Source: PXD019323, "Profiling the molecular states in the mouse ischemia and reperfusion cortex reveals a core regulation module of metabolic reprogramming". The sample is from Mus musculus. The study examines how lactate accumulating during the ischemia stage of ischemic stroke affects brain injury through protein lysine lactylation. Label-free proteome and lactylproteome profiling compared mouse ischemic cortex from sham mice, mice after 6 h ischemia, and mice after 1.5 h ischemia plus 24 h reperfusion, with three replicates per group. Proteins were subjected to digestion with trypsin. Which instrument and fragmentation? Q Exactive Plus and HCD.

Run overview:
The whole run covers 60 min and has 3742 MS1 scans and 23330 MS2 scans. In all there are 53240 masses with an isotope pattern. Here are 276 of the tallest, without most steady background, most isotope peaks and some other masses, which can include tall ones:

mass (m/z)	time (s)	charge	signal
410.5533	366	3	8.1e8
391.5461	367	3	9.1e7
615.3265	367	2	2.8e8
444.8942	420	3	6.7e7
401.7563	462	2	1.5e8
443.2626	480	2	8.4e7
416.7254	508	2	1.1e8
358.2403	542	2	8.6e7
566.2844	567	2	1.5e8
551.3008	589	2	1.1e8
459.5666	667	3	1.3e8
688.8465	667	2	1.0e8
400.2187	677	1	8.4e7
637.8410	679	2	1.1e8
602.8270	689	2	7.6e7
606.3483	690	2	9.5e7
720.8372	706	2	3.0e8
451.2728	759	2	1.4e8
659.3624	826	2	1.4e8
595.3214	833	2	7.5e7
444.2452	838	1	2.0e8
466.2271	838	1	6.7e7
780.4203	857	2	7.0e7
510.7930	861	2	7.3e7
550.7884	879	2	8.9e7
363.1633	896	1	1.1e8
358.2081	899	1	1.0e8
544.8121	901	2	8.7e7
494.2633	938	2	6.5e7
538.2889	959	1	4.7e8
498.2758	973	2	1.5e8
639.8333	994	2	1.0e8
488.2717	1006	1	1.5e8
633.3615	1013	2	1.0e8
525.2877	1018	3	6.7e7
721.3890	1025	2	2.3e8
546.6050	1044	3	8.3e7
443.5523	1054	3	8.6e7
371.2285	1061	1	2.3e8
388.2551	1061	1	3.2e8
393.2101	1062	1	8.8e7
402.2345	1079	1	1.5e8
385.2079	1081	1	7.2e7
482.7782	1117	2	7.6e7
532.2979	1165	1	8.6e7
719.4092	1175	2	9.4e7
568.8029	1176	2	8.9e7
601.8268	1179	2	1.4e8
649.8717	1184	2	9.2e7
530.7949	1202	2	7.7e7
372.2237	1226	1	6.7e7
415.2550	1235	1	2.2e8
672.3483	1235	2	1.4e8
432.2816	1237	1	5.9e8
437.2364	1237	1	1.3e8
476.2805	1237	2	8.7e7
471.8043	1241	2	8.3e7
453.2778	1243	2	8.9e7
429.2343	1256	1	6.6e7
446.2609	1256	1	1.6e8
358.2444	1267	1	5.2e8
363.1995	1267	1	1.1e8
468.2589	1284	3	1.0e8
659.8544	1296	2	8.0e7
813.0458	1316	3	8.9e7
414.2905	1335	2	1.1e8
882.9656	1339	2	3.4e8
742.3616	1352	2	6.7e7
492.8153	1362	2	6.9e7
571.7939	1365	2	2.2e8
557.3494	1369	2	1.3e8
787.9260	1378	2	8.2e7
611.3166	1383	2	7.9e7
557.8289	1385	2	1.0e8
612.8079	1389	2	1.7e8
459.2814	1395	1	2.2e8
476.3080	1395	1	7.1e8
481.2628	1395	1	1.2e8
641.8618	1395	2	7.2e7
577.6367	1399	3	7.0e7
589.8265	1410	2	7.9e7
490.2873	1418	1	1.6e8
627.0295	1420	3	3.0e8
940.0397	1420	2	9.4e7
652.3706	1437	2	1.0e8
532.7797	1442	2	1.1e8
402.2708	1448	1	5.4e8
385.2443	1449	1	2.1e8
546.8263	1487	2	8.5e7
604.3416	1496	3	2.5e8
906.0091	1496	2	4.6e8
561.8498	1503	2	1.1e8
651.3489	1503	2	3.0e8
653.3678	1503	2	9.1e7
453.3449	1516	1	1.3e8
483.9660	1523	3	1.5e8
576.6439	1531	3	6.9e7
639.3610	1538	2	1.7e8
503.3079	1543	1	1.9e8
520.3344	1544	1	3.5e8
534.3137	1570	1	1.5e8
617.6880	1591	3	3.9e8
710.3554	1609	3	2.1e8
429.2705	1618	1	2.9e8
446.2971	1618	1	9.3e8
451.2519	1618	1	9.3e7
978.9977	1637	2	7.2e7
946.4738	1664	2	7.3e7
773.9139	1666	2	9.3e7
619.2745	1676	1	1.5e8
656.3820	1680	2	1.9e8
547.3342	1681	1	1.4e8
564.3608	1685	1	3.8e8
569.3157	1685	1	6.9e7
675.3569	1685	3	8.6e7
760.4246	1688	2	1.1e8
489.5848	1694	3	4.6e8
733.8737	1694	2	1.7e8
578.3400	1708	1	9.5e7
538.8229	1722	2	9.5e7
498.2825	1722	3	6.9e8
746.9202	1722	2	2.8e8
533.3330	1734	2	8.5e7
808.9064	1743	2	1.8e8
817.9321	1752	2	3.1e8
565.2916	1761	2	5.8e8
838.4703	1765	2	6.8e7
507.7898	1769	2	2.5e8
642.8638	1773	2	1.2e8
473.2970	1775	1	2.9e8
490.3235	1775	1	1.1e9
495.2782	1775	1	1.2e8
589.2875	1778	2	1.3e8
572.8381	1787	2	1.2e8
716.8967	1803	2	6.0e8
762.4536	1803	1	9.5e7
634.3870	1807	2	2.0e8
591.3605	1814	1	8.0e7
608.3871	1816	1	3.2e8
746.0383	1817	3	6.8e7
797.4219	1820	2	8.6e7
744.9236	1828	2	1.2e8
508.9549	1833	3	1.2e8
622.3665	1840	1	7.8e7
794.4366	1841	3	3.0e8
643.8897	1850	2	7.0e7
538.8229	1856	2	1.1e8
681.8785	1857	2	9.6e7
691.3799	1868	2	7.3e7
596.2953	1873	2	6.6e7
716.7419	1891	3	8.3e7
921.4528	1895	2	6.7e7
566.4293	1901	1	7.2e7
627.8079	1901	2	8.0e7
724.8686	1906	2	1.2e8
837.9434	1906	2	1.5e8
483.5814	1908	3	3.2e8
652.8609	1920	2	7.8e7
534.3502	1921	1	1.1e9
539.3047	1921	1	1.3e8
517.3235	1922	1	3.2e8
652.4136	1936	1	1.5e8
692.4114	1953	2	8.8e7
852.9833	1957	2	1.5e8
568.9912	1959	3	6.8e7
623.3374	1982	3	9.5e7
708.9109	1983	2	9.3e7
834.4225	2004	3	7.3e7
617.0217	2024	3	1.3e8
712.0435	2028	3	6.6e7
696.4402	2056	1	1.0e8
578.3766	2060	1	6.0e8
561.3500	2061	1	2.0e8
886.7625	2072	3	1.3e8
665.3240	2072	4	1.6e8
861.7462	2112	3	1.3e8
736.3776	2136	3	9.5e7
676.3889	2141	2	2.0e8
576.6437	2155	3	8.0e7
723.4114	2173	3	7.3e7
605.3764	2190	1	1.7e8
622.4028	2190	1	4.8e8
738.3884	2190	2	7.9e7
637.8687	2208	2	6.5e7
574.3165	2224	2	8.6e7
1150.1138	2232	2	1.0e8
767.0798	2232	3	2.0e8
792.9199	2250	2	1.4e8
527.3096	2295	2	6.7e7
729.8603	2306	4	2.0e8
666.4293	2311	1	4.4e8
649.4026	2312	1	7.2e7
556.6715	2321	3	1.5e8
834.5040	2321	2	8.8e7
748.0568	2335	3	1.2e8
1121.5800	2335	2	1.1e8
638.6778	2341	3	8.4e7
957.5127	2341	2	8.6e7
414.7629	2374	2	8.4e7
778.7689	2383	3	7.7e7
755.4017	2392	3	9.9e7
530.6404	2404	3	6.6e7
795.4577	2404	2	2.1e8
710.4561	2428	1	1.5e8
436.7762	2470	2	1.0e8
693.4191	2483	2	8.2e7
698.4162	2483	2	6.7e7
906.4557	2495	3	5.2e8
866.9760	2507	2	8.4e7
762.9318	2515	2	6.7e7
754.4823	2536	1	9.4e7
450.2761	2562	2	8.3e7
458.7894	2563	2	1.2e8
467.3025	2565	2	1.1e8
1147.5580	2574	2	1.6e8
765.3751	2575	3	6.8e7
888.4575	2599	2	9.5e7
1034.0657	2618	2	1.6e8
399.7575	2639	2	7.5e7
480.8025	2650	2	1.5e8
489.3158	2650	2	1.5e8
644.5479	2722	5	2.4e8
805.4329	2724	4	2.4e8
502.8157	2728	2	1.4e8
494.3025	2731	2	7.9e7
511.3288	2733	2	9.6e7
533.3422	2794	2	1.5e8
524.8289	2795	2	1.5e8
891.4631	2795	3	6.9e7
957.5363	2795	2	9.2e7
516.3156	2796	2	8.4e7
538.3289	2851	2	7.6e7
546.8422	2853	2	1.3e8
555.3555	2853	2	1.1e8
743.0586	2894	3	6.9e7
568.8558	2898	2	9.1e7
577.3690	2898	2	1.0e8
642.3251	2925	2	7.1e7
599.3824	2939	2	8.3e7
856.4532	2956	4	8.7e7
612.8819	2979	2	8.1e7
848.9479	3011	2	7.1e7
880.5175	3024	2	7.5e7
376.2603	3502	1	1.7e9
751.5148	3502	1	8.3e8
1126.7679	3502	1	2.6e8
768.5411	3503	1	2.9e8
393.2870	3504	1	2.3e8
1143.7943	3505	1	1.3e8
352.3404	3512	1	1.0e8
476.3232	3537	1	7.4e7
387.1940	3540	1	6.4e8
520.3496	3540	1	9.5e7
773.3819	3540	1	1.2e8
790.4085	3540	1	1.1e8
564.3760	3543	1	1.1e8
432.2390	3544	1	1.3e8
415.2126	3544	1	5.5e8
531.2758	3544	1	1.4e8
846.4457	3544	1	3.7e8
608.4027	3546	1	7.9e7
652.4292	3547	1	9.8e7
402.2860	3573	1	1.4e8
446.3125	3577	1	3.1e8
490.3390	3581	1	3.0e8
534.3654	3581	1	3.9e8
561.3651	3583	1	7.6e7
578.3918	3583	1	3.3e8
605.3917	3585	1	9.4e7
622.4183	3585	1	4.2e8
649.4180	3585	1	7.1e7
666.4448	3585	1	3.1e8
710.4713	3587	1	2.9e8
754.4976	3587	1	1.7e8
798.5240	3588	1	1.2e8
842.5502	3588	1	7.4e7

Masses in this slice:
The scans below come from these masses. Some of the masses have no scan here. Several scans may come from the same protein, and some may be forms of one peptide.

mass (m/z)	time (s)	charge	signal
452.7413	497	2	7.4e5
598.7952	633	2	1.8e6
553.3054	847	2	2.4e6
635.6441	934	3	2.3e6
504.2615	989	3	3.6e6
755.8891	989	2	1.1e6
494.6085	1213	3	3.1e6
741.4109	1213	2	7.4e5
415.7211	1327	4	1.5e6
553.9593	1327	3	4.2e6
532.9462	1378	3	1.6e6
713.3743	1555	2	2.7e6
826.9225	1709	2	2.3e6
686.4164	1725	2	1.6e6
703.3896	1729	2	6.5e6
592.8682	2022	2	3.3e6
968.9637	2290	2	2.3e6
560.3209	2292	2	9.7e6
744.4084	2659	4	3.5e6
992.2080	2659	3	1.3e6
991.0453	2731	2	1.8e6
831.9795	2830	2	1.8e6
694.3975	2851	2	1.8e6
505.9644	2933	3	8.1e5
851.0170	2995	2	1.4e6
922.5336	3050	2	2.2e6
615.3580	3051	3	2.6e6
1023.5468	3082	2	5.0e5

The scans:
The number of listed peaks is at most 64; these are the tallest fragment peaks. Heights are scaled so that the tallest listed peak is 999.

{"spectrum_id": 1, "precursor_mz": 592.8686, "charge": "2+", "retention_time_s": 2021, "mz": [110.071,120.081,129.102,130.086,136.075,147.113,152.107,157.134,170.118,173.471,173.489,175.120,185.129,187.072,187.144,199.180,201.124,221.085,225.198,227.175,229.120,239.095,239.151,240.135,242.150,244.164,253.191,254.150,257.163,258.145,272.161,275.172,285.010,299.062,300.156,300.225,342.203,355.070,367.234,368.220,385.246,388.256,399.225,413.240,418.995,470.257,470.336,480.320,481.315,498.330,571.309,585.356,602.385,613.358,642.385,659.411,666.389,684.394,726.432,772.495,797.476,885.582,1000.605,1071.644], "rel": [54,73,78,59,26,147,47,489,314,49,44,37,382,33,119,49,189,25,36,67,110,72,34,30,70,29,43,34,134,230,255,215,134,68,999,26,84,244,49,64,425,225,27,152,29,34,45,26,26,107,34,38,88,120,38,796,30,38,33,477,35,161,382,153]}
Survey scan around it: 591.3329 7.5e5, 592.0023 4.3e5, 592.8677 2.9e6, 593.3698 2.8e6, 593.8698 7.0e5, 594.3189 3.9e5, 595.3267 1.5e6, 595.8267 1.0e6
Peak identities:
mz,ion
147.11,y_1 +K
275.17,y_2 +Q
388.26,y_3 +I
602.39,y_4 +K(hib)
659.41,y_5 +G
772.50,y_6 +L
885.58,y_7 +L
1000.61,y_8 +D
1071.64,y_9 +A
185.13,b_2 +LA
300.16,b_3 +D
413.24,b_4 +L
797.48,b_7 +LGK(hib)
129.10,y_1-H2O
130.09,y_1-NH3
257.16,y_2-H2O
258.15,y_2-NH3
642.39,y_5-NH3
157.13,a_2
272.16,a_3
385.25,a_4
187.07,int. AD
199.18,int. LL-CO
201.12,int. DL-CO
227.18,int. LL
229.12,int. DL
242.15,int. IQ
342.20,int. DLL
399.23,int. DLLG
498.33,int. LLGK(hib)
Likeliest peptide: LADLLGK(hib)IQK
Match probability: 0.90
Protein: Cytoplasmic dynein 1 heavy chain 1 (Dync1h1, Q9JHU4)

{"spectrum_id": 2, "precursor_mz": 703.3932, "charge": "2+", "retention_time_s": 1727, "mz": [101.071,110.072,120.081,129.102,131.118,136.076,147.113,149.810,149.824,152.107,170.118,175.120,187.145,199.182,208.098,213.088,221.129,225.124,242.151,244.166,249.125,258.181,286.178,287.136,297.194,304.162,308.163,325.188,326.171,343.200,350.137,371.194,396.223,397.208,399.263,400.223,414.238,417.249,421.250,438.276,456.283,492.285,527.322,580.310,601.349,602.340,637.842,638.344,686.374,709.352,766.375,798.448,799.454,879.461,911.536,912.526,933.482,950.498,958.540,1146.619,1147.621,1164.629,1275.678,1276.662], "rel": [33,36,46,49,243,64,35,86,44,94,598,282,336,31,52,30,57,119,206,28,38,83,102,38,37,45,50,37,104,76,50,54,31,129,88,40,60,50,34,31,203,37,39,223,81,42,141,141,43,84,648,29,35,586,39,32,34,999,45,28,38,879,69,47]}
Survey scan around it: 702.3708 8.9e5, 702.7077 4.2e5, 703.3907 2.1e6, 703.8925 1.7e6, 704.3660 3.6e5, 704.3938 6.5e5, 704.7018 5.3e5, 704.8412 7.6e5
Peak identities:
mz,ion
175.12,y_1 +R
304.16,y_2 +E
417.25,y_3 +L
580.31,y_4 +Y
709.35,y_5 +E
766.38,y_6 +G
879.46,y_7 +L
950.50,y_8 +A
1164.63,y_9 +K(hib)
242.15,b_2 +IQ
456.28,b_3 +K(hib)
527.32,b_4 +A
287.14,y_2-NH3
400.22,y_3-NH3
1146.62,y_9-H2O
637.84,y_10-H2O^2
225.12,b_2-NH3
438.28,b_3-H2O
258.18,int. K(hib)A-CO
286.18,int. K(hib)A
343.20,int. QK(hib)
350.14,int. GEY
371.19,int. ALGE
399.26,int. K(hib)AL
414.24,int. QK(hib)A
101.07,immonium Q
136.08,immonium Y
638.34,y_10-H2O^2+i
1147.62,y_9-H2O+i
Likeliest peptide: IQK(hib)ALGEYLER
Match probability: 0.90
Protein: Cytoplasmic dynein 1 heavy chain 1 (Dync1h1, Q9JHU4)

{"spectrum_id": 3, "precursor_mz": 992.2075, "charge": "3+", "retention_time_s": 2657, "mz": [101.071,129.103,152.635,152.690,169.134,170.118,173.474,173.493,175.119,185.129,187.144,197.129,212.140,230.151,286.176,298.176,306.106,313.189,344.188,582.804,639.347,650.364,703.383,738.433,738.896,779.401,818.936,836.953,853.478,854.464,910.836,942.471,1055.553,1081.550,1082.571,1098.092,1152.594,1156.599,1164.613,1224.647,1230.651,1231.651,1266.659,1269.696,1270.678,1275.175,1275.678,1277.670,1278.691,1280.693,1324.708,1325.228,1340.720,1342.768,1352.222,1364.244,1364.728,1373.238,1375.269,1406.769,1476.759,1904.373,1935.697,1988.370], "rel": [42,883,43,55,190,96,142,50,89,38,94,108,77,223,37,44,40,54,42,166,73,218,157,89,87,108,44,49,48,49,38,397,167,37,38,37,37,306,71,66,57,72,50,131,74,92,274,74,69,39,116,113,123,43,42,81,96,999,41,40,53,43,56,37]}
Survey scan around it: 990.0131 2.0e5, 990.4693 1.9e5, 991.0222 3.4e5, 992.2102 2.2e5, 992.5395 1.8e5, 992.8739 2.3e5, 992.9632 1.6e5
Peak identities:
mz,ion
175.12,y_1 +R
650.36,y_5
779.40,y_6 +E
942.47,y_7 +Y
1055.55,y_8 +I
1156.60,y_9 +T
1269.70,y_10 +L
1340.72,y_11 +A
1082.57,y_18^2
1224.65,y_21^2 +GNL
1275.18,y_22^2 +T
1324.71,y_23^2 +V
1373.24,y_24^2 +P
230.15,b_2 +TK
853.48,b_16^2
1266.66,y_22-NH3^2
1364.24,y_24-H2O^2
1364.73,y_24-NH3^2
212.14,b_2-H2O
169.13,int. PV-CO
185.13,int. AL
197.13,int. PV
286.18,int. ALT
298.18,int. PVT
313.19,int. ALQ
101.07,immonium Q
1275.68,y_22^2+i
Likeliest peptide: TKPVTGNLRPEEALQALTIYEGK(hib)FGR
Match probability: 0.85
Protein: Cytoplasmic dynein 1 heavy chain 1 (Dync1h1, Q9JHU4)

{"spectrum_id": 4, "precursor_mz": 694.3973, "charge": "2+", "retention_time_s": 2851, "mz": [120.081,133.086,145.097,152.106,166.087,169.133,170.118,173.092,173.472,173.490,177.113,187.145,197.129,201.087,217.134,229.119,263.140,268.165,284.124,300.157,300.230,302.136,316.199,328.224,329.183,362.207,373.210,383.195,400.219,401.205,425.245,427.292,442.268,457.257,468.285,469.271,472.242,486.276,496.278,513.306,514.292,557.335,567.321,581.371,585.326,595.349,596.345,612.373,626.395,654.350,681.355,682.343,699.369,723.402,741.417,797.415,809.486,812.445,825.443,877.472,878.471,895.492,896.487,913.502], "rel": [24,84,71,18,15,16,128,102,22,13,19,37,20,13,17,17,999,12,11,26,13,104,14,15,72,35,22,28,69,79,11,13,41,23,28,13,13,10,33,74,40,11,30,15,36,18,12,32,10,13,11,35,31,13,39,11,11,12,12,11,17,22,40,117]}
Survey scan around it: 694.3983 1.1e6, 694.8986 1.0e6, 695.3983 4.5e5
Peak identities:
mz,ion
166.09,y_1 +F
263.14,y_2 +P
362.21,y_3 +V
173.09,b_2 +TA
302.14,b_3 +E
401.21,b_4 +V
514.29,b_5 +L
585.33,b_6 +A
699.37,b_7 +N
913.50,b_8 +K(hib)
457.26,b_8^2
284.12,b_3-H2O
383.20,b_4-H2O
496.28,b_5-H2O
567.32,b_6-H2O
681.36,b_7-H2O
682.34,b_7-NH3
895.49,b_8-H2O
145.10,a_2
373.21,a_4
557.34,a_6
169.13,int. VP-CO
197.13,int. VP
201.09,int. AE
229.12,int. EV
300.16,int. AEV
300.23,int. K(hib)I-CO
328.22,int. K(hib)I
329.18,int. NK(hib)
400.22,int. ANK(hib)
427.29,int. K(hib)IV
442.27,int. NK(hib)I
513.31,int. LANK(hib)
120.08,immonium F
Likeliest peptide: TAEVLANK(hib)IVPF
Match probability: 0.90
Protein: Cytoplasmic dynein 1 heavy chain 1 (Dync1h1, Q9JHU4)

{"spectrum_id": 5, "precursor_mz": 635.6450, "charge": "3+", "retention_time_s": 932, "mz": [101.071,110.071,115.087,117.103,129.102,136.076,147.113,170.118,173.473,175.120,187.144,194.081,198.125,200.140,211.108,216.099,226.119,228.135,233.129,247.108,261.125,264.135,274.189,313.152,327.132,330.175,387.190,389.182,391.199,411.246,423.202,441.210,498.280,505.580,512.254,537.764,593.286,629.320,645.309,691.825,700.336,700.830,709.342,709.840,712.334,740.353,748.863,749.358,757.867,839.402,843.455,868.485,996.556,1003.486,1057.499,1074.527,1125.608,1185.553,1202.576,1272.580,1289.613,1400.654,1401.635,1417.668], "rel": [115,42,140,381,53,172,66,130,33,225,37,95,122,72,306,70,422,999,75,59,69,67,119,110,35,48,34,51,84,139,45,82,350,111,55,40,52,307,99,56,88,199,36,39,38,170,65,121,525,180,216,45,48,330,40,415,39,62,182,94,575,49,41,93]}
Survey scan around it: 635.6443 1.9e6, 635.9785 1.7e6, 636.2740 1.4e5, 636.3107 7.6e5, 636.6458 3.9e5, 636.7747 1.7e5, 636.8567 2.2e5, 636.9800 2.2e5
Peak identities:
mz,ion
175.12,y_1 +R
274.19,y_2 +V
411.25,y_3 +H
498.28,y_4 +S
629.32,y_5 +M
843.46,y_6 +K(hib)
1003.49,y_7 +C(cam)
1074.53,y_8 +A
537.76,y_8^2
1202.58,y_9 +Q
1289.61,y_10 +S
645.31,y_10^2
1417.67,y_11 +Q
709.34,y_11^2
757.87,y_12^2 +P
505.58,y_12^3
839.40,y_13^2 +Y
228.14,b_2 +VQ
391.20,b_3 +Y
1057.50,y_8-NH3
1185.55,y_9-NH3
593.29,y_9-NH3^2
1272.58,y_10-NH3
1400.65,y_11-NH3
700.34,y_11-H2O^2
700.83,y_11-NH3^2
748.86,y_12-H2O^2
749.36,y_12-NH3^2
211.11,b_2-NH3
200.14,a_2
198.13,int. PQ-CO
216.10,int. QS
226.12,int. PQ
233.13,int. YP-CO
261.13,int. YP
313.15,int. PQS
389.18,int. QYP
441.21,int. PQSQ
101.07,immonium Q
110.07,immonium H
136.08,immonium Y
709.84,y_11^2+i
Likeliest peptide: VQYPQSQAC(cam)K(hib)MSHVR
Match probability: 0.90
Protein: Cytoplasmic dynein 1 heavy chain 1 (Dync1h1, Q9JHU4)

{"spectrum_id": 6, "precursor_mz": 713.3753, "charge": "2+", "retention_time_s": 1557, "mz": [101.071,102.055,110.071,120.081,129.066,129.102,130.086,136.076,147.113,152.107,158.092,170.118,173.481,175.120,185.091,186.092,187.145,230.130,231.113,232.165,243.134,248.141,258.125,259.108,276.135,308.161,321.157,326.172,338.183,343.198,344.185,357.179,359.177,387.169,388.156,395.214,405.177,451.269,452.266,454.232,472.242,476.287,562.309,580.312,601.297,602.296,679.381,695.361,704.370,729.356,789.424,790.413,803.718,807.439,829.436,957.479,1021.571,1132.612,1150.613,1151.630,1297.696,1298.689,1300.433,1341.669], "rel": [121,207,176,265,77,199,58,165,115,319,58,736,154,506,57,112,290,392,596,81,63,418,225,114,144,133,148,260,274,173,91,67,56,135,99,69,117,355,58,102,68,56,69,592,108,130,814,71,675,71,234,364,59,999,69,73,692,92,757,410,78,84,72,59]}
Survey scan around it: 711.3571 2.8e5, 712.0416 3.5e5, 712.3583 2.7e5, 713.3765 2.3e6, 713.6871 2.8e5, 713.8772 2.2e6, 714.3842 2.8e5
Peak identities:
mz,ion
175.12,y_1 +R
338.18,y_2 +Y
451.27,y_3 +L
580.31,y_4 +E
679.38,y_5 +V
807.44,y_6 +Q
1021.57,y_7 +K(hib)
1150.61,y_8 +E
1297.70,y_9 +F
276.14,b_2 +QF
405.18,b_3 +E
158.09,y_1-NH3
321.16,y_2-NH3
789.42,y_6-H2O
790.41,y_6-NH3
395.21,y_6-H2O^2
1132.61,y_8-H2O
258.13,b_2-H2O
259.11,b_2-NH3
387.17,b_3-H2O
388.16,b_3-NH3
601.30,b_4-H2O
729.36,b_5-H2O
957.48,b_7-H2O
101.07,a_1
248.14,a_2
704.37,precursor-H2O^2
243.13,int. EL
326.17,int. EK(hib)-H2O
343.20,int. K(hib)Q
344.19,int. EK(hib)
357.18,int. QVE
454.23,int. EK(hib)Q-H2O
472.24,int. EK(hib)Q
102.06,immonium E
120.08,immonium F
136.08,immonium Y
1298.69,y_9+i
Likeliest peptide: QFEK(hib)QVELYR
Match probability: 0.90
Protein: Cytoplasmic dynein 1 heavy chain 1 (Dync1h1, Q9JHU4)

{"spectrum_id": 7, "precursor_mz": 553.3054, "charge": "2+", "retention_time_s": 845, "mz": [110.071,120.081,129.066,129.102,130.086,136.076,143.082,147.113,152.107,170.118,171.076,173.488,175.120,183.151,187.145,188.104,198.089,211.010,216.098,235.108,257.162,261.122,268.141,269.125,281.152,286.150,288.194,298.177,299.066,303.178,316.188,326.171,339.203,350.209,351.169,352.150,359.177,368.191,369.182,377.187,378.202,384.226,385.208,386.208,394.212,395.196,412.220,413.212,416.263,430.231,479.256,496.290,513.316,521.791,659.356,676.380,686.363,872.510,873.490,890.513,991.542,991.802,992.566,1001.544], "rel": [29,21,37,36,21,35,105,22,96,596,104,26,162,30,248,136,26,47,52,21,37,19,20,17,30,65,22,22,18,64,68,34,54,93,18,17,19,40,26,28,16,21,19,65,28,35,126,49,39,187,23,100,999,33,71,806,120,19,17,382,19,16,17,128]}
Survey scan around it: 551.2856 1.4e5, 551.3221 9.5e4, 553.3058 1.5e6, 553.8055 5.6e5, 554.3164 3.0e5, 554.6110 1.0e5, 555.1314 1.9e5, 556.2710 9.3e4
Peak identities:
mz,ion
175.12,y_1 +R
303.18,y_2 +Q
416.26,y_3 +I
513.32,y_4 +P
257.16,y_4^2
676.38,y_5 +Y
890.51,y_6 +K(hib)
216.10,b_2 +NT
430.23,b_3 +K(hib)
286.15,y_2-NH3
659.36,y_5-NH3
873.49,y_6-NH3
198.09,b_2-H2O
412.22,b_3-H2O
188.10,a_2
261.12,int. YP
288.19,int. TK(hib)-CO
298.18,int. TK(hib)-H2O
316.19,int. TK(hib)
339.20,int. PIQ
350.21,int. K(hib)Y-CO
378.20,int. K(hib)Y
136.08,immonium Y
Likeliest peptide: NTK(hib)YPIQR
Match probability: 0.90
Protein: Cytoplasmic dynein 1 heavy chain 1 (Dync1h1, Q9JHU4)

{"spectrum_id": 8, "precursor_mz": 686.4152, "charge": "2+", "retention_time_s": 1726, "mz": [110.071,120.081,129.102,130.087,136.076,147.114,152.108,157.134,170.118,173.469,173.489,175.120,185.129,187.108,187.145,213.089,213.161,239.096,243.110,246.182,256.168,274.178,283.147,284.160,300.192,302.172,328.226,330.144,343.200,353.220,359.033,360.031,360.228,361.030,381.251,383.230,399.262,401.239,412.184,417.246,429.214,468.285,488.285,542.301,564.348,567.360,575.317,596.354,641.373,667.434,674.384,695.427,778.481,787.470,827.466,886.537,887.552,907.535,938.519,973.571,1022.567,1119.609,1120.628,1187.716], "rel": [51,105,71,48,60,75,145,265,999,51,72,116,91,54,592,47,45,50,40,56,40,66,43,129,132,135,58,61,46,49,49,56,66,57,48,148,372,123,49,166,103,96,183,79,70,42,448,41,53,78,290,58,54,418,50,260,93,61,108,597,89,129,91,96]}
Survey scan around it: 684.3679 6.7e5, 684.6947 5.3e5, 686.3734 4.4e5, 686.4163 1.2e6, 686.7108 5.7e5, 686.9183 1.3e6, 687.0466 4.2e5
Peak identities:
mz,ion
147.11,y_1 +K
246.18,y_2 +V
360.23,y_3 +N
417.25,y_4 +G
488.29,y_5 +A
575.32,y_6 +S
674.38,y_7 +V
787.47,y_8 +L
886.54,y_9 +V
973.57,y_10 +S
1187.72,y_11 +K(hib)
185.13,b_2 +AL
399.26,b_3 +K(hib)
129.10,y_1-H2O
130.09,y_1-NH3
343.20,y_3-NH3
381.25,b_3-H2O
468.29,b_4-H2O
157.13,a_2
187.11,int. SV
213.16,int. VL
243.11,int. AGN
274.18,int. K(hib)S-CO
284.16,int. K(hib)S-H2O
300.19,int. SVL
302.17,int. K(hib)S
328.23,int. LK(hib)
330.14,int. SAGN
383.23,int. K(hib)SV-H2O
401.24,int. K(hib)SV
Likeliest peptide: ALK(hib)SVLVSAGNVK
Match probability: 0.90
Protein: Cytoplasmic dynein 1 heavy chain 1 (Dync1h1, Q9JHU4)

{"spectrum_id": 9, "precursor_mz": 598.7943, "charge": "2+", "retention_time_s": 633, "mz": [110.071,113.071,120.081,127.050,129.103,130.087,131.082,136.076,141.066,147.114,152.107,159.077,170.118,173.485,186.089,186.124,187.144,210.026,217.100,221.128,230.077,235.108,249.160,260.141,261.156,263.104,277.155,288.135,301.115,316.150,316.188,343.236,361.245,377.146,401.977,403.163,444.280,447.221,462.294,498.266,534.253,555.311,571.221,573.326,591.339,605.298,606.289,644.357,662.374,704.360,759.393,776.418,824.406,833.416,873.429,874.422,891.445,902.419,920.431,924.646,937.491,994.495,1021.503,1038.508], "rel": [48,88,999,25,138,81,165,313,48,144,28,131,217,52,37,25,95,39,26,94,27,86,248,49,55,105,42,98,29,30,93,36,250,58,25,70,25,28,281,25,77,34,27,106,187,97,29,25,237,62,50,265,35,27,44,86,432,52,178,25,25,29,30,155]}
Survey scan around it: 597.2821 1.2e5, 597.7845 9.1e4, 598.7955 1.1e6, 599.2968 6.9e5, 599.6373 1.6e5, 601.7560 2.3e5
Peak identities:
mz,ion
147.11,y_1 +K
361.25,y_2 +K(hib)
462.29,y_3 +T
591.34,y_4 +E
662.37,y_5 +A
776.42,y_6 +N
891.45,y_7 +D
1038.51,y_8 +F
159.08,b_2 +GT
129.10,y_1-H2O
130.09,y_1-NH3
343.24,y_2-H2O
444.28,y_3-H2O
573.33,y_4-H2O
644.36,y_5-H2O
759.39,y_6-NH3
873.43,y_7-H2O
874.42,y_7-NH3
141.07,b_2-H2O
288.14,b_3-H2O
403.16,b_4-H2O
131.08,a_2
186.09,int. NA
230.08,int. DN
235.11,int. FD-CO
263.10,int. FD
301.12,int. DNA
316.19,int. TK(hib)
377.15,int. FDN
120.08,immonium F
Likeliest peptide: GTFDNAETK(hib)K
Match probability: 0.90
Protein: Cytoplasmic dynein 1 heavy chain 1 (Dync1h1, Q9JHU4)

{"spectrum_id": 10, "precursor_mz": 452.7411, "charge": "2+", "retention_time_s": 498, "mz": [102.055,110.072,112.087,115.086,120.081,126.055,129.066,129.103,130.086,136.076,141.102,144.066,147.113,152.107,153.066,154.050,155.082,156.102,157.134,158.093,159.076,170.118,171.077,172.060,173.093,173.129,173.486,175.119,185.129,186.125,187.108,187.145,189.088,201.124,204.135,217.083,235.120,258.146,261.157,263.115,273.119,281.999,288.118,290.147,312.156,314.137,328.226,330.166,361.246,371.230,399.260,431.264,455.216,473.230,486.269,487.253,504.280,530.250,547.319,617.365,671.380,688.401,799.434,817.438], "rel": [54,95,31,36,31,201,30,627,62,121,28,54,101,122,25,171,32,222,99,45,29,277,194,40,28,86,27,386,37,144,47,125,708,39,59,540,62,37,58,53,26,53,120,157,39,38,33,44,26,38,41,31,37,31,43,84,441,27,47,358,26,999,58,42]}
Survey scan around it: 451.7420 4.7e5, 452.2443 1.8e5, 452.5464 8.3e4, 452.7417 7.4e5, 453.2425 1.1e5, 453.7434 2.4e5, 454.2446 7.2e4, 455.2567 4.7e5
Peak identities:
mz,ion
175.12,y_1 +R
290.15,y_2 +D
504.28,y_3 +K(hib)
617.37,y_4 +L
688.40,y_5 +A
817.44,y_6 +E
217.08,b_2 +SE
288.12,b_3 +A
158.09,y_1-NH3
273.12,y_2-NH3
486.27,y_3-H2O
487.25,y_3-NH3
671.38,y_5-NH3
799.43,y_6-H2O
189.09,a_2
157.13,int. AL-CO
185.13,int. AL
328.23,int. LK(hib)
330.17,int. K(hib)D
399.26,int. ALK(hib)
102.06,immonium E
112.09,immonium R-NH3
Likeliest peptide: SEALK(hib)DR
Match probability: 0.90
Protein: Cytoplasmic dynein 1 heavy chain 1 (Dync1h1, Q9JHU4) (or a close relative)

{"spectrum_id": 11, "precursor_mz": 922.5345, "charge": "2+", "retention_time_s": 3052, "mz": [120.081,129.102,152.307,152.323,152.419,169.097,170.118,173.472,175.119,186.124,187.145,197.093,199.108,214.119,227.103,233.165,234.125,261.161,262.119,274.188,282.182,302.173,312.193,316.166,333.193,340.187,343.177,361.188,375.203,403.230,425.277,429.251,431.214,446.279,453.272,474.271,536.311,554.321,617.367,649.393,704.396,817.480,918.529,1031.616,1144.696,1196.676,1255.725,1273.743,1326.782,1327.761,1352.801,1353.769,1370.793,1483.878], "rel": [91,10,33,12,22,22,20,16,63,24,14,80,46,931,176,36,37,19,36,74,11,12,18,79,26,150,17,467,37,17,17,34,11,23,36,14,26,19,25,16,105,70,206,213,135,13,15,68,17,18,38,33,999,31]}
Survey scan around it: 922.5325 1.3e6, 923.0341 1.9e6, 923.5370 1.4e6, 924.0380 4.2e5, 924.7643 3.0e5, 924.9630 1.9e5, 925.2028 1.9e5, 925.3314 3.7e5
Peak identities:
mz,ion
175.12,y_1 +R
274.19,y_2 +V
403.23,y_3 +E
617.37,y_4 +K(hib)
704.40,y_5 +S
817.48,y_6 +L
918.53,y_7 +T
1031.62,y_8 +I
1144.70,y_9 +I
1273.74,y_10 +E
1370.79,y_11 +P
1483.88,y_12 +L
214.12,b_2 +VN
361.19,b_3 +F
474.27,b_4 +L
1255.73,y_10-H2O
1353.77,y_11-NH3
197.09,b_2-NH3
343.18,b_3-H2O
186.12,a_2
333.19,a_3
446.28,a_4
199.11,int. PE-CO
227.10,int. PE
233.17,int. FL-CO
234.13,int. NF-CO
261.16,int. FL
262.12,int. NF
302.17,int. SK(hib)
340.19,int. LPE
375.20,int. NFL
431.21,int. SK(hib)E
453.27,int. LPEI
554.32,int. PEIIT
120.08,immonium F
Likeliest peptide: VNFLPEIITLSK(hib)EVR
Match probability: 0.90
Protein: Cytoplasmic dynein 1 heavy chain 1 (Dync1h1, Q9JHU4)

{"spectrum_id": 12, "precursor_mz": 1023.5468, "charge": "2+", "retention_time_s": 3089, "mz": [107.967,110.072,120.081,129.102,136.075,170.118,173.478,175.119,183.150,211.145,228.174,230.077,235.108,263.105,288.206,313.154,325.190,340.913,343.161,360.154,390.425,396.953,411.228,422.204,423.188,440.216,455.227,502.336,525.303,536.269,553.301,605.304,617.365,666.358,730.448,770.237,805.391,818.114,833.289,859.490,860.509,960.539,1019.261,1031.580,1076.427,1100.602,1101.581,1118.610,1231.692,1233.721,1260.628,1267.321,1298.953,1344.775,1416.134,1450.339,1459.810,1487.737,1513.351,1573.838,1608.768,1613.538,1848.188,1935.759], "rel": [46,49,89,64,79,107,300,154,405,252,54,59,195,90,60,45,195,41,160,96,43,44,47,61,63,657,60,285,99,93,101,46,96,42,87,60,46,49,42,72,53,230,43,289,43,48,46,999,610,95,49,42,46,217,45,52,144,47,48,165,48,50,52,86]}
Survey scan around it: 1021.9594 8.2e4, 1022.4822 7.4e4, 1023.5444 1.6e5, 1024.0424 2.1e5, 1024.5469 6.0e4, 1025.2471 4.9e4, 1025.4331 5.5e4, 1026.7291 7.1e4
Peak identities:
mz,ion
175.12,y_1 +R
288.21,y_2 +I
502.34,y_3 +K(hib)
617.37,y_4 +D
730.45,y_5 +L
859.49,y_6 +E
960.54,y_7 +T
1031.58,y_8 +A
1118.61,y_9 +S
1231.69,y_10 +L
1344.78,y_11 +L
1459.81,y_12 +D
1573.84,y_13 +N
263.11,b_2 +DF
360.15,b_3 +P
1100.60,y_9-H2O
1101.58,y_9-NH3
455.23,b_4-H2O
235.11,a_2
183.15,int. PL-CO
211.15,int. PL
230.08,int. ND
325.19,int. PLN
343.16,int. LND
440.22,int. PLND
553.30,int. PLNDL
120.08,immonium F
Likeliest peptide: DFPLNDLLSATELDK(hib)IR
Match probability: 0.90
Protein: Cytoplasmic dynein 1 heavy chain 1 (Dync1h1, Q9JHU4)

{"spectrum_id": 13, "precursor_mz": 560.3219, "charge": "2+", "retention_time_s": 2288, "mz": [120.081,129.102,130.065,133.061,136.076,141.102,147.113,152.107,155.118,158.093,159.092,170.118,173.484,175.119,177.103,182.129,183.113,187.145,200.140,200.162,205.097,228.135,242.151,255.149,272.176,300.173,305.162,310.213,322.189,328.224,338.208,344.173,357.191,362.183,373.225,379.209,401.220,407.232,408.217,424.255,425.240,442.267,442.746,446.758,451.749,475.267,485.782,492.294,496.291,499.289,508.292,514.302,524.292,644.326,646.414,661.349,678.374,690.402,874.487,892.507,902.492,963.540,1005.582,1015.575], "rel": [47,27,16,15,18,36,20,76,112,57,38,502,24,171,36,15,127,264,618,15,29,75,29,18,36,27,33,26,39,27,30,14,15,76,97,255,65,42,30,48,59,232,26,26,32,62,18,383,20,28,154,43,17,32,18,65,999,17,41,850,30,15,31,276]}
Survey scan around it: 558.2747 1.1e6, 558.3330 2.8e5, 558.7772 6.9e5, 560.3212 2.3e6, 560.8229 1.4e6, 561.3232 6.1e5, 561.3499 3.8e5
Peak identities:
mz,ion
175.12,y_1 +R
322.19,y_2 +F
379.21,y_3 +G
492.29,y_4 +L
678.37,y_5 +W
892.51,y_6 +K(hib)
446.76,y_6^2
1005.58,y_7 +L
228.14,b_2 +NL
442.27,b_3 +K(hib)
158.09,y_1-NH3
305.16,y_2-NH3
362.18,y_3-NH3
475.27,y_4-NH3
661.35,y_5-NH3
424.26,b_3-H2O
425.24,b_3-NH3
200.14,a_2
177.10,int. GF-CO
205.10,int. GF
272.18,int. WL-CO
300.17,int. WL
328.22,int. LK(hib)
357.19,int. WLG
373.23,int. K(hib)W-CO
401.22,int. K(hib)W
514.30,int. LK(hib)W
120.08,immonium F
159.09,immonium W
Likeliest peptide: NLK(hib)WLGFR
Match probability: 0.90
Protein: Cytoplasmic dynein 1 heavy chain 1 (Dync1h1, Q9JHU4)

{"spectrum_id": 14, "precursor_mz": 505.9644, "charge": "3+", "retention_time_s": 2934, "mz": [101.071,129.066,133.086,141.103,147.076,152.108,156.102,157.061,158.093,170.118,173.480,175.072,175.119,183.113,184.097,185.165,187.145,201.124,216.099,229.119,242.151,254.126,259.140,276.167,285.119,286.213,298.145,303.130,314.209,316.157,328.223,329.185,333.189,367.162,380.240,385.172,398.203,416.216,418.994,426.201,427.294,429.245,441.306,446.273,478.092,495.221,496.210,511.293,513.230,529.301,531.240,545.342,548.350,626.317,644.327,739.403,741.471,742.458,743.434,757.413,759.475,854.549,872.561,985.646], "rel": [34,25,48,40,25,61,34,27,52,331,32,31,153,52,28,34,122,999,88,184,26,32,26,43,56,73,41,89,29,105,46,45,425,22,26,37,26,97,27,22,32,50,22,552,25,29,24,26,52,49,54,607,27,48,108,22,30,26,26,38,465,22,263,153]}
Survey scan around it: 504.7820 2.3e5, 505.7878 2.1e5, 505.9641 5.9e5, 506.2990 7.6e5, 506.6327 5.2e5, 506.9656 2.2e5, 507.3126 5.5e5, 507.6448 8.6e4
Peak identities:
mz,ion
175.12,y_1 +R
276.17,y_2 +T
333.19,y_3 +G
446.27,y_4 +L
545.34,y_5 +V
759.48,y_6 +K(hib)
380.24,y_6^2
872.56,y_7 +L
985.65,y_8 +L
229.12,b_2 +DL
531.24,b_5 +SSQ
644.33,b_6 +L
757.41,b_7 +L
158.09,y_1-NH3
259.14,y_2-NH3
429.25,y_4-NH3
741.47,y_6-H2O
854.55,y_7-H2O
548.35,y_9-H2O^2
385.17,b_4-H2O
513.23,b_5-H2O
626.32,b_6-H2O
739.40,b_7-H2O
201.12,a_2
147.08,int. SS-CO
157.06,int. SS-H2O
175.07,int. SS
216.10,int. SQ
242.15,int. QL
285.12,int. SSQ-H2O
286.21,int. K(hib)V-CO
303.13,int. SSQ
314.21,int. K(hib)V
328.22,int. LK(hib)
329.19,int. SQL
416.22,int. LSSQ
427.29,int. LK(hib)V
441.31,int. LLK(hib)
101.07,immonium Q
Likeliest peptide: DLSSQLLK(hib)VLGTR
Match probability: 0.90
Protein: Cytoplasmic dynein 1 heavy chain 1 (Dync1h1, Q9JHU4)

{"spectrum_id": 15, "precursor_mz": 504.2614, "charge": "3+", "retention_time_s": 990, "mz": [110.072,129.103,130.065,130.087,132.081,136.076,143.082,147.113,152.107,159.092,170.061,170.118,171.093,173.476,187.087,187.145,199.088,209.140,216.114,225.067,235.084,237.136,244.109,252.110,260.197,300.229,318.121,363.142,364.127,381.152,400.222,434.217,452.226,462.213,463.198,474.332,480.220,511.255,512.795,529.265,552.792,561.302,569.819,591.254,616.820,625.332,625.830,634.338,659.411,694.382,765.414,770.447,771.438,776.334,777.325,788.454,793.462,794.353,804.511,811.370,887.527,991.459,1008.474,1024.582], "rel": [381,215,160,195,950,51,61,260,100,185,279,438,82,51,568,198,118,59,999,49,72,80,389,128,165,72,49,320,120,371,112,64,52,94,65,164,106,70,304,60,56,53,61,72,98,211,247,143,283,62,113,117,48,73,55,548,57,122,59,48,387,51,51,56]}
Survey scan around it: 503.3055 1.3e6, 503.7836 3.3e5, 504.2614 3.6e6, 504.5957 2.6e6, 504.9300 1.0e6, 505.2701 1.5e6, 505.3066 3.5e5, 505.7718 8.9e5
Peak identities:
mz,ion
147.11,y_1 +K
260.20,y_2 +L
474.33,y_3 +K(hib)
659.41,y_5 +GQ
788.45,y_6 +E
887.53,y_7 +V
1024.58,y_8 +H
512.80,y_8^2
569.82,y_9^2 +N
634.34,y_10^2 +E
244.11,b_2 +GW
129.10,y_1-H2O
130.09,y_1-NH3
770.45,y_6-H2O
561.30,y_9-NH3^2
625.33,y_10-H2O^2
625.83,y_10-NH3^2
216.11,a_2
209.14,int. HV-CO
237.14,int. HV
252.11,int. NH
363.14,int. ENH-H2O
381.15,int. ENH
400.22,int. GQK(hib)
480.22,int. ENHV
529.27,int. EGQK(hib)
110.07,immonium H
159.09,immonium W
Likeliest peptide: GWENHVEGQK(hib)LK
Match probability: 0.90
Protein: Cytoplasmic dynein 1 heavy chain 1 (Dync1h1, Q9JHU4)

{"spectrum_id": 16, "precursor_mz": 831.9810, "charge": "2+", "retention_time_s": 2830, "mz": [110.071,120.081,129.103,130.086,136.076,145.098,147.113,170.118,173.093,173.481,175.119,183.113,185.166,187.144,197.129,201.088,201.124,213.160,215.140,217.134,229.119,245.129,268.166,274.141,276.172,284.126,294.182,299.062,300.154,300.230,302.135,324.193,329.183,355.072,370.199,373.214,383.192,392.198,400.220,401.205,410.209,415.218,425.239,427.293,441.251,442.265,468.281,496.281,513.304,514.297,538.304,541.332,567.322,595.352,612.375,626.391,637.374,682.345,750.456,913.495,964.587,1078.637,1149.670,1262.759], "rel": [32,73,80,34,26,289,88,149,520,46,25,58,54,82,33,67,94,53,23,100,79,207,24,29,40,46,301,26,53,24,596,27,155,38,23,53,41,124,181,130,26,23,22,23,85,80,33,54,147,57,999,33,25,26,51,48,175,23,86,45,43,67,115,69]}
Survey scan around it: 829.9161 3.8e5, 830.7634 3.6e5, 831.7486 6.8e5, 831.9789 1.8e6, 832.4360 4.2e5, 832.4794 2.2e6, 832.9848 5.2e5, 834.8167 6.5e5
Relative to scan 4, this peptide measures about 275.17 Da heavier. The peaks in common include scan 4's b_2, b_3, b_4 and b_8. Shifted by that mass: that scan's y_1 to 441.25 (y_3 here), y_2 to 538.30 (y_4 here), y_3 to 637.37 (y_5 here).
Peak identities:
mz,ion
147.11,y_1 +K
294.18,y_2 +F
441.25,y_3 +F
538.30,y_4 +P
637.37,y_5 +V
750.46,y_6 +I
964.59,y_7 +K(hib)
1078.64,y_8 +N
1149.67,y_9 +A
1262.76,y_10 +L
173.09,b_2 +TA
302.14,b_3 +E
401.21,b_4 +V
913.50,b_8
129.10,y_1-H2O
130.09,y_1-NH3
276.17,y_2-H2O
284.13,b_3-H2O
383.19,b_4-H2O
496.28,b_5-H2O
682.35,b_7-NH3
145.10,a_2
274.14,a_3
185.17,int. VL-CO
197.13,int. VP
201.09,int. AE
201.12,int. EV-CO
213.16,int. VL
217.13,int. PF-CO
229.12,int. EV
245.13,int. PF
300.15,int. AEV
329.18,int. NK(hib)
392.20,int. PFF
400.22,int. ANK(hib)
427.29,int. K(hib)IV
442.27,int. NK(hib)I
513.30,int. LANK(hib)
541.33,int. NK(hib)IV
120.08,immonium F
Likeliest peptide: TAEVLANK(hib)IVPFFK
Match probability: 0.90
Protein: Cytoplasmic dynein 1 heavy chain 1 (Dync1h1, Q9JHU4)

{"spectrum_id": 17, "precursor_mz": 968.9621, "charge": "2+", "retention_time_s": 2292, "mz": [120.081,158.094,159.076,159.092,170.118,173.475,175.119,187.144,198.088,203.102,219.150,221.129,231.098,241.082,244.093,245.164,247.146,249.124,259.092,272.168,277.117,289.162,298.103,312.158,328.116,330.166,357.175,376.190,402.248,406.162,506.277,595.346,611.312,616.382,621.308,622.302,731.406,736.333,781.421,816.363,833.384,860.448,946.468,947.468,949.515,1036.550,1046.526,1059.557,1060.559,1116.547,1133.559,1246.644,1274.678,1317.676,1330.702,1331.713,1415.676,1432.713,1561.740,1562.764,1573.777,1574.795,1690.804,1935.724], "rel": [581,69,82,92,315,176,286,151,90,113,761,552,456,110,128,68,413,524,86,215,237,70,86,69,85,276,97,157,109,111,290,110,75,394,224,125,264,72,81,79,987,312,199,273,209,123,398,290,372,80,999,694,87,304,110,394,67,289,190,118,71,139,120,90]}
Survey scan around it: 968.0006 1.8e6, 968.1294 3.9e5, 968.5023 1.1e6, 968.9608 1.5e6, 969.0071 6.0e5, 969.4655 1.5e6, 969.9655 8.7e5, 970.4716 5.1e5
Peak identities:
mz,ion
175.12,y_1 +R
289.16,y_2 +N
402.25,y_3 +L
616.38,y_4 +K(hib)
731.41,y_5 +D
860.45,y_6 +E
1046.53,y_7 +W
1133.56,y_8 +S
1246.64,y_9 +L
1317.68,y_10 +A
1432.71,y_11 +D
1561.74,y_12 +E
1690.80,y_13 +E
247.15,b_2 +VF
376.19,b_3 +E
158.09,y_1-NH3
1116.55,y_8-NH3
1415.68,y_11-NH3
219.15,a_2
231.10,int. EE-CO
241.08,int. EE-H2O
249.12,int. FE-CO
259.09,int. EE
277.12,int. FE
330.17,int. DK(hib)
406.16,int. FEE
120.08,immonium F
159.09,immonium W
Likeliest peptide: VFEEDALSWEDK(hib)LNR
Match probability: 0.90
Protein: Cytoplasmic dynein 1 heavy chain 1 (Dync1h1, Q9JHU4)

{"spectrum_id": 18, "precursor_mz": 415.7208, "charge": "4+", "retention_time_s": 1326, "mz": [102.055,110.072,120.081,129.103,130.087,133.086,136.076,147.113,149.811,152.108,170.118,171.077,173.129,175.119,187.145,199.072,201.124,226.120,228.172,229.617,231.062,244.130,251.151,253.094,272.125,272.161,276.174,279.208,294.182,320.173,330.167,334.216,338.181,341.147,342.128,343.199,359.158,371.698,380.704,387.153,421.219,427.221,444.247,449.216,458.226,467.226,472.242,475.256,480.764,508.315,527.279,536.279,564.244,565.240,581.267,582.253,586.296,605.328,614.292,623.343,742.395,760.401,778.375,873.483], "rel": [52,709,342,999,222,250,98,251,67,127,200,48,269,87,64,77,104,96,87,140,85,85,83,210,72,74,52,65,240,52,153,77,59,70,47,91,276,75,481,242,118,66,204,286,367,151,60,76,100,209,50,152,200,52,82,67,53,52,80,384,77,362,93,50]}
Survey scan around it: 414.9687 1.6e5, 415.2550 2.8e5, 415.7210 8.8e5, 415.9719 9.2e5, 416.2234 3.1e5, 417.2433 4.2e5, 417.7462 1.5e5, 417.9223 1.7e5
Peak identities:
mz,ion
147.11,y_1 +K
294.18,y_2 +F
508.32,y_3 +K(hib)
623.34,y_4 +D
760.40,y_5 +H
380.70,y_5^2
873.48,y_6 +L
480.76,y_7^2 +S
228.17,b_2 +VK
343.20,b_3 +D
458.23,b_4 +D
229.62,b_4^2
129.10,y_1-H2O
130.09,y_1-NH3
276.17,y_2-H2O
605.33,y_4-H2O
742.40,y_5-H2O
371.70,y_5-H2O^2
536.28,y_8-H2O^2
173.13,int. SL-CO
201.12,int. SL
231.06,int. DD
244.13,int. KD
251.15,int. LH
253.09,int. HD
320.17,int. SLH-H2O
330.17,int. DK(hib)
338.18,int. SLH
359.16,int. KDD
467.23,int. HDK(hib)
472.24,int. KDDI
614.29,int. HDK(hib)F
102.06,immonium E
110.07,immonium H
120.08,immonium F
Likeliest peptide: VKDDIESLHDK(hib)FK
Match probability: 0.90
Protein: Cytoplasmic dynein 1 heavy chain 1 (Dync1h1, Q9JHU4)

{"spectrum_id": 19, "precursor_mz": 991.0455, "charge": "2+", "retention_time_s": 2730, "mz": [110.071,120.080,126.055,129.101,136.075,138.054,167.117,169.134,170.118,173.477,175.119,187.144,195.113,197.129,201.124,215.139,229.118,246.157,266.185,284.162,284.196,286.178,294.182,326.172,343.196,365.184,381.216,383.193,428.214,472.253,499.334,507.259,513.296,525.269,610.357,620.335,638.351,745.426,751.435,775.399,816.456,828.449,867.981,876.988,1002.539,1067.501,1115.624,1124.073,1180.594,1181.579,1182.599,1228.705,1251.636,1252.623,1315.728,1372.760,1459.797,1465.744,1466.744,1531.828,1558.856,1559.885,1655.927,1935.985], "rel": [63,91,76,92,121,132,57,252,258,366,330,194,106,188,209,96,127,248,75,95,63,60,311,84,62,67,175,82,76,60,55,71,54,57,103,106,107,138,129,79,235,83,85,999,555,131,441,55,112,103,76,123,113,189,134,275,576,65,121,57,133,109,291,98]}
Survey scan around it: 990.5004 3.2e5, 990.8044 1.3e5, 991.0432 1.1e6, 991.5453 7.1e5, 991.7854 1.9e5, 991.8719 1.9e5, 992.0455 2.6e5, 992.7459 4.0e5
Peak identities:
mz,ion
175.12,y_1 +R
745.43,y_5
816.46,y_6 +A
1002.54,y_7 +W
1115.62,y_8 +I
1228.71,y_9 +I
1315.73,y_10 +S
1372.76,y_11 +G
1459.80,y_12 +S
1558.86,y_13 +V
1655.93,y_14 +P
876.99,y_15^2 +P
229.12,b_2 +DL
326.17,b_3 +P
867.98,y_15-H2O^2
201.12,a_2
167.12,int. PP-CO
169.13,int. PV-CO
195.11,int. PP
197.13,int. PV
284.16,int. PVS
286.18,int. AK(hib)
294.18,int. PPV
343.20,int. K(hib)Q
381.22,int. PPVS
428.21,int. PVSGS
472.25,int. WAK(hib)
525.27,int. PPVSGS
Likeliest peptide: DLPPVSGSIIWAK(hib)QIDR
Match probability: 0.90
Protein: Cytoplasmic dynein 1 heavy chain 1 (Dync1h1, Q9JHU4)

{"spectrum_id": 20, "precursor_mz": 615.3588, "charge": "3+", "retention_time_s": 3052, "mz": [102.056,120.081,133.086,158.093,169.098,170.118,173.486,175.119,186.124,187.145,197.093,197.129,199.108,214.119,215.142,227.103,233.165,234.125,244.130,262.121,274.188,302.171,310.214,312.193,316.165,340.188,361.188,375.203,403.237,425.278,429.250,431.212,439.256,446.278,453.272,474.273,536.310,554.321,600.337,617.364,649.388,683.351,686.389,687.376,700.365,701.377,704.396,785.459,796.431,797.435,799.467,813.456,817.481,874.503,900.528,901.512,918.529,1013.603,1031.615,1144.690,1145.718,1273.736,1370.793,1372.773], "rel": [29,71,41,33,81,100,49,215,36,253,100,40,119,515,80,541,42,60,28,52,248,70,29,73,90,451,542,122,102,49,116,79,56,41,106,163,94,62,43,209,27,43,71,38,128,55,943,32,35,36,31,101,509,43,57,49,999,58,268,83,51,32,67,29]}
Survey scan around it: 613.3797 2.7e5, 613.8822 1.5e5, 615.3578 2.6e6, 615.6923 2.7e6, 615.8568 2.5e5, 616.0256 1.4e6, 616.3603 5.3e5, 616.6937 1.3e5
Same neutral mass as scan 11, at another charge and at about the same time. Shared peaks include scan 11's y_4, y_5, y_6, y_7, y_8, y_9, y_10 and y_11.
Peak identities:
mz,ion
175.12,y_1 +R
274.19,y_2 +V
617.36,y_4 +K(hib)E
704.40,y_5 +S
817.48,y_6 +L
918.53,y_7 +T
1031.62,y_8 +I
1144.69,y_9 +I
1273.74,y_10 +E
1370.79,y_11 +P
214.12,b_2 +VN
361.19,b_3 +F
474.27,b_4 +L
700.37,b_6 +PE
813.46,b_7 +I
158.09,y_1-NH3
600.34,y_4-NH3
686.39,y_5-H2O
687.38,y_5-NH3
799.47,y_6-H2O
1013.60,y_8-H2O
197.09,b_2-NH3
796.43,b_7-NH3
186.12,a_2
446.28,a_4
785.46,a_7
199.11,int. PE-CO
227.10,int. PE
234.13,int. NF-CO
262.12,int. NF
302.17,int. SK(hib)
340.19,int. LPE
375.20,int. NFL
431.21,int. SK(hib)E
453.27,int. LPEI
554.32,int. PEIIT
102.06,immonium E
120.08,immonium F
797.44,b_7-NH3+i
Likeliest peptide: VNFLPEIITLSK(hib)EVR
Match probability: 0.90
Protein: Cytoplasmic dynein 1 heavy chain 1 (Dync1h1, Q9JHU4)

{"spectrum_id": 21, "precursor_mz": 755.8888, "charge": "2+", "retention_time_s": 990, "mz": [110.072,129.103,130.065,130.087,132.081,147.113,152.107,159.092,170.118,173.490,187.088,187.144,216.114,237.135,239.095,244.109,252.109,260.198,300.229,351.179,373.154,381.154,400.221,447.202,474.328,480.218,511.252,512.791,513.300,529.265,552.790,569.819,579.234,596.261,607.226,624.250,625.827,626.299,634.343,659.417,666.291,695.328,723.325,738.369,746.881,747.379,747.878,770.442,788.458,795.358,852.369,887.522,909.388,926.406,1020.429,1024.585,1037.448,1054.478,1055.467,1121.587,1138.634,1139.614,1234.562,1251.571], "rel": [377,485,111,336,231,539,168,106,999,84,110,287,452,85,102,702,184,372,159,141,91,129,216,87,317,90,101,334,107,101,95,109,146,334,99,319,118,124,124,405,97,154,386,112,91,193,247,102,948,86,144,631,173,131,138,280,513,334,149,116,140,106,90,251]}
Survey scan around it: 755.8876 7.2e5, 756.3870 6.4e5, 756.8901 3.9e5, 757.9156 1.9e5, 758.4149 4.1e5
Same neutral mass as scan 15, in a different charge state and at about the same time. The peaks in common include that scan's y_3, y_5, y_6, y_7, y_8, y_8^2, y_9^2 and y_10^2.
Peak identities:
mz,ion
147.11,y_1 +K
260.20,y_2 +L
474.33,y_3 +K(hib)
659.42,y_5 +GQ
788.46,y_6 +E
887.52,y_7 +V
1024.59,y_8 +H
512.79,y_8^2
1138.63,y_9 +N
569.82,y_9^2
634.34,y_10^2 +E
244.11,b_2 +GW
373.15,b_3 +E
624.25,b_5 +NH
723.33,b_6 +V
852.37,b_7 +E
909.39,b_8 +G
1037.45,b_9 +Q
1251.57,b_10 +K(hib)
626.30,b_10^2
129.10,y_1-H2O
130.09,y_1-NH3
770.44,y_6-H2O
1121.59,y_9-NH3
625.83,y_10-NH3^2
607.23,b_5-NH3
1020.43,b_9-NH3
1234.56,b_10-NH3
216.11,a_2
596.26,a_5
695.33,a_6
746.88,precursor-H2O^2
747.38,precursor-NH3^2
237.14,int. HV
252.11,int. NH
351.18,int. NHV
381.15,int. ENH
400.22,int. GQK(hib)
529.27,int. EGQK(hib)
110.07,immonium H
159.09,immonium W
747.88,precursor-NH3^2+i
Likeliest peptide: GWENHVEGQK(hib)LK
Match probability: 0.90
Protein: Cytoplasmic dynein 1 heavy chain 1 (Dync1h1, Q9JHU4)

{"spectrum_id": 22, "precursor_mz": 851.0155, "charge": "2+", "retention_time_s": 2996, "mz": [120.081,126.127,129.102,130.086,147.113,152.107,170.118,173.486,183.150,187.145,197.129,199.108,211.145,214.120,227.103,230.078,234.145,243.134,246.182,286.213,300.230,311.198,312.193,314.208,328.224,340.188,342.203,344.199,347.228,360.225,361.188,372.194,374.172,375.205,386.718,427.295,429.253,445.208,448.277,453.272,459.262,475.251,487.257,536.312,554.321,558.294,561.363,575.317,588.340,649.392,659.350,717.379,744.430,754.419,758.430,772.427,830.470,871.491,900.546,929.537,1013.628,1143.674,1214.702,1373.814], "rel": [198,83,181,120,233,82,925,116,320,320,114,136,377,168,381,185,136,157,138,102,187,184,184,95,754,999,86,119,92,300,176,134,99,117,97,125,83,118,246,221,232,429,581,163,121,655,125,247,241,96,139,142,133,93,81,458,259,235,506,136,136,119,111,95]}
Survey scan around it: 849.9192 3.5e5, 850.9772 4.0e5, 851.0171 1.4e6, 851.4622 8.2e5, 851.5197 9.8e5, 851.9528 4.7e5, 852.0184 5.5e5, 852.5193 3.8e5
Peak identities:
mz,ion
147.11,y_1 +K
234.15,y_2 +S
347.23,y_3 +L
448.28,y_4 +T
561.36,y_5 +I
900.55,y_8 +PEI
1013.63,y_9 +L
1373.81,y_12 +VNF
328.22,b_2 +LK(hib)
427.30,b_3 +V
129.10,y_1-H2O
130.09,y_1-NH3
1143.67,y_10-NH3
311.20,b_2-NH3
300.23,a_2
340.19,int. LPE
361.19,int. VNF
375.21,int. NFL
453.27,int. LPEI
487.26,int. FLPE
554.32,int. PEIIT
575.32,int. K(hib)VNF
120.08,immonium F
Likeliest peptide: LK(hib)VNFLPEIITLSK
Match probability: 0.90
Protein: Cytoplasmic dynein 1 heavy chain 1 (Dync1h1, Q9JHU4)

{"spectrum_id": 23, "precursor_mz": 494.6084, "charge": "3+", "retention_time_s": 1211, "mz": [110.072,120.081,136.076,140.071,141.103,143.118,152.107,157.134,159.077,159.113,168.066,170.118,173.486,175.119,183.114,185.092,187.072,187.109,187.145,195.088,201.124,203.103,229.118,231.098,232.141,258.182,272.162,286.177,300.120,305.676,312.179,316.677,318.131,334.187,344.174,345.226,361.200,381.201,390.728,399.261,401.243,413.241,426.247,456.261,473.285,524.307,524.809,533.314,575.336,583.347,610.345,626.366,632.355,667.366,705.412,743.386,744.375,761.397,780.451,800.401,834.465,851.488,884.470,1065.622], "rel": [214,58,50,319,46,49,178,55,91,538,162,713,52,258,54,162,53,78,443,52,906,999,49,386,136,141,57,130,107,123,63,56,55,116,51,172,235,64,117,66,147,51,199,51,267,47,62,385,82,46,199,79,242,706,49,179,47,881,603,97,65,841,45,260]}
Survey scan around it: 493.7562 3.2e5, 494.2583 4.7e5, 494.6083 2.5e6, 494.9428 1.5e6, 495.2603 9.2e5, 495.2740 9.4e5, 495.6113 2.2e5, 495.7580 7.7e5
Peak identities:
mz,ion
175.12,y_1 +R
232.14,y_2 +G
345.23,y_3 +L
473.29,y_4 +Q
610.35,y_5 +H
305.68,y_5^2
667.37,y_6 +G
334.19,y_6^2
780.45,y_7 +L
390.73,y_7^2
851.49,y_8 +A
426.25,y_8^2
1065.62,y_9 +K(hib)
533.31,y_9^2
626.37,y_11^2 +SV
231.10,b_2 +TE
318.13,b_3 +S
456.26,y_4-NH3
834.47,y_8-NH3
300.12,b_3-H2O
203.10,a_2
159.11,int. SV-CO
187.11,int. SV
195.09,int. GH
258.18,int. K(hib)A-CO
286.18,int. K(hib)A
399.26,int. K(hib)AL
401.24,int. SVK(hib)
110.07,immonium H
Likeliest peptide: TESVK(hib)ALGHQLGR
Match probability: 0.90
Protein: Cytoplasmic dynein 1 heavy chain 1 (Dync1h1, Q9JHU4)

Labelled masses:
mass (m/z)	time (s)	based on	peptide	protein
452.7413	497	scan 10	SEALK(hib)DR	Dync1h1 (or a close relative)
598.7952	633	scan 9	GTFDNAETK(hib)K	Dync1h1
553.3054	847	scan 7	NTK(hib)YPIQR	Dync1h1
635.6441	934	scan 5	VQYPQSQAC(cam)K(hib)MSHVR	Dync1h1
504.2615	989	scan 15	GWENHVEGQK(hib)LK	Dync1h1
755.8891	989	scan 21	GWENHVEGQK(hib)LK	Dync1h1
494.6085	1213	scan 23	TESVK(hib)ALGHQLGR	Dync1h1
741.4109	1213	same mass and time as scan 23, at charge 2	TESVK(hib)ALGHQLGR	Dync1h1
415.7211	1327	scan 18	VKDDIESLHDK(hib)FK	Dync1h1
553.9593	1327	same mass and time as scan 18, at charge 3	VKDDIESLHDK(hib)FK	Dync1h1
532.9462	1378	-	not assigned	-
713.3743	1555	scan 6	QFEK(hib)QVELYR	Dync1h1
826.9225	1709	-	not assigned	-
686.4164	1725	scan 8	ALK(hib)SVLVSAGNVK	Dync1h1
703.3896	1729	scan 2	IQK(hib)ALGEYLER	Dync1h1
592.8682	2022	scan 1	LADLLGK(hib)IQK	Dync1h1
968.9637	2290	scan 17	VFEEDALSWEDK(hib)LNR	Dync1h1
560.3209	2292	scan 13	NLK(hib)WLGFR	Dync1h1
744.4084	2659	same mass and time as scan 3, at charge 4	TKPVTGNLRPEEALQALTIYEGK(hib)FGR	Dync1h1
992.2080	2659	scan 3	TKPVTGNLRPEEALQALTIYEGK(hib)FGR	Dync1h1
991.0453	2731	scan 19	DLPPVSGSIIWAK(hib)QIDR	Dync1h1
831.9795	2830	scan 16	TAEVLANK(hib)IVPFFK	Dync1h1
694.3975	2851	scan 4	TAEVLANK(hib)IVPF	Dync1h1
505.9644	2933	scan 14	DLSSQLLK(hib)VLGTR	Dync1h1
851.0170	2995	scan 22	LK(hib)VNFLPEIITLSK	Dync1h1
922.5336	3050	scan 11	VNFLPEIITLSK(hib)EVR	Dync1h1
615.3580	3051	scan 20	VNFLPEIITLSK(hib)EVR	Dync1h1
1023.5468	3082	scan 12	DFPLNDLLSATELDK(hib)IR	Dync1h1

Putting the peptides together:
- Scans 1, 2, 3, 4, 5, 6, 7, 8, 9, 10, 11, 12, 13, 14, 15, 16, 17, 18, 19, 20, 21, 22 and 23: 21 peptides of Cytoplasmic dynein 1 heavy chain 1 (Dync1h1, Q9JHU4). These scans cover residues 336-352, 367-374, 385-397, 610-654, 670-681, 733-757, 1089-1098, 1180-1189, 1262-1287, 1403-1409, 1513-1527, 1602-1619, 1911-1923, 2059-2072 and 2090-2102 of its 4644 residues. 1 of the peptides could also come from a close relative.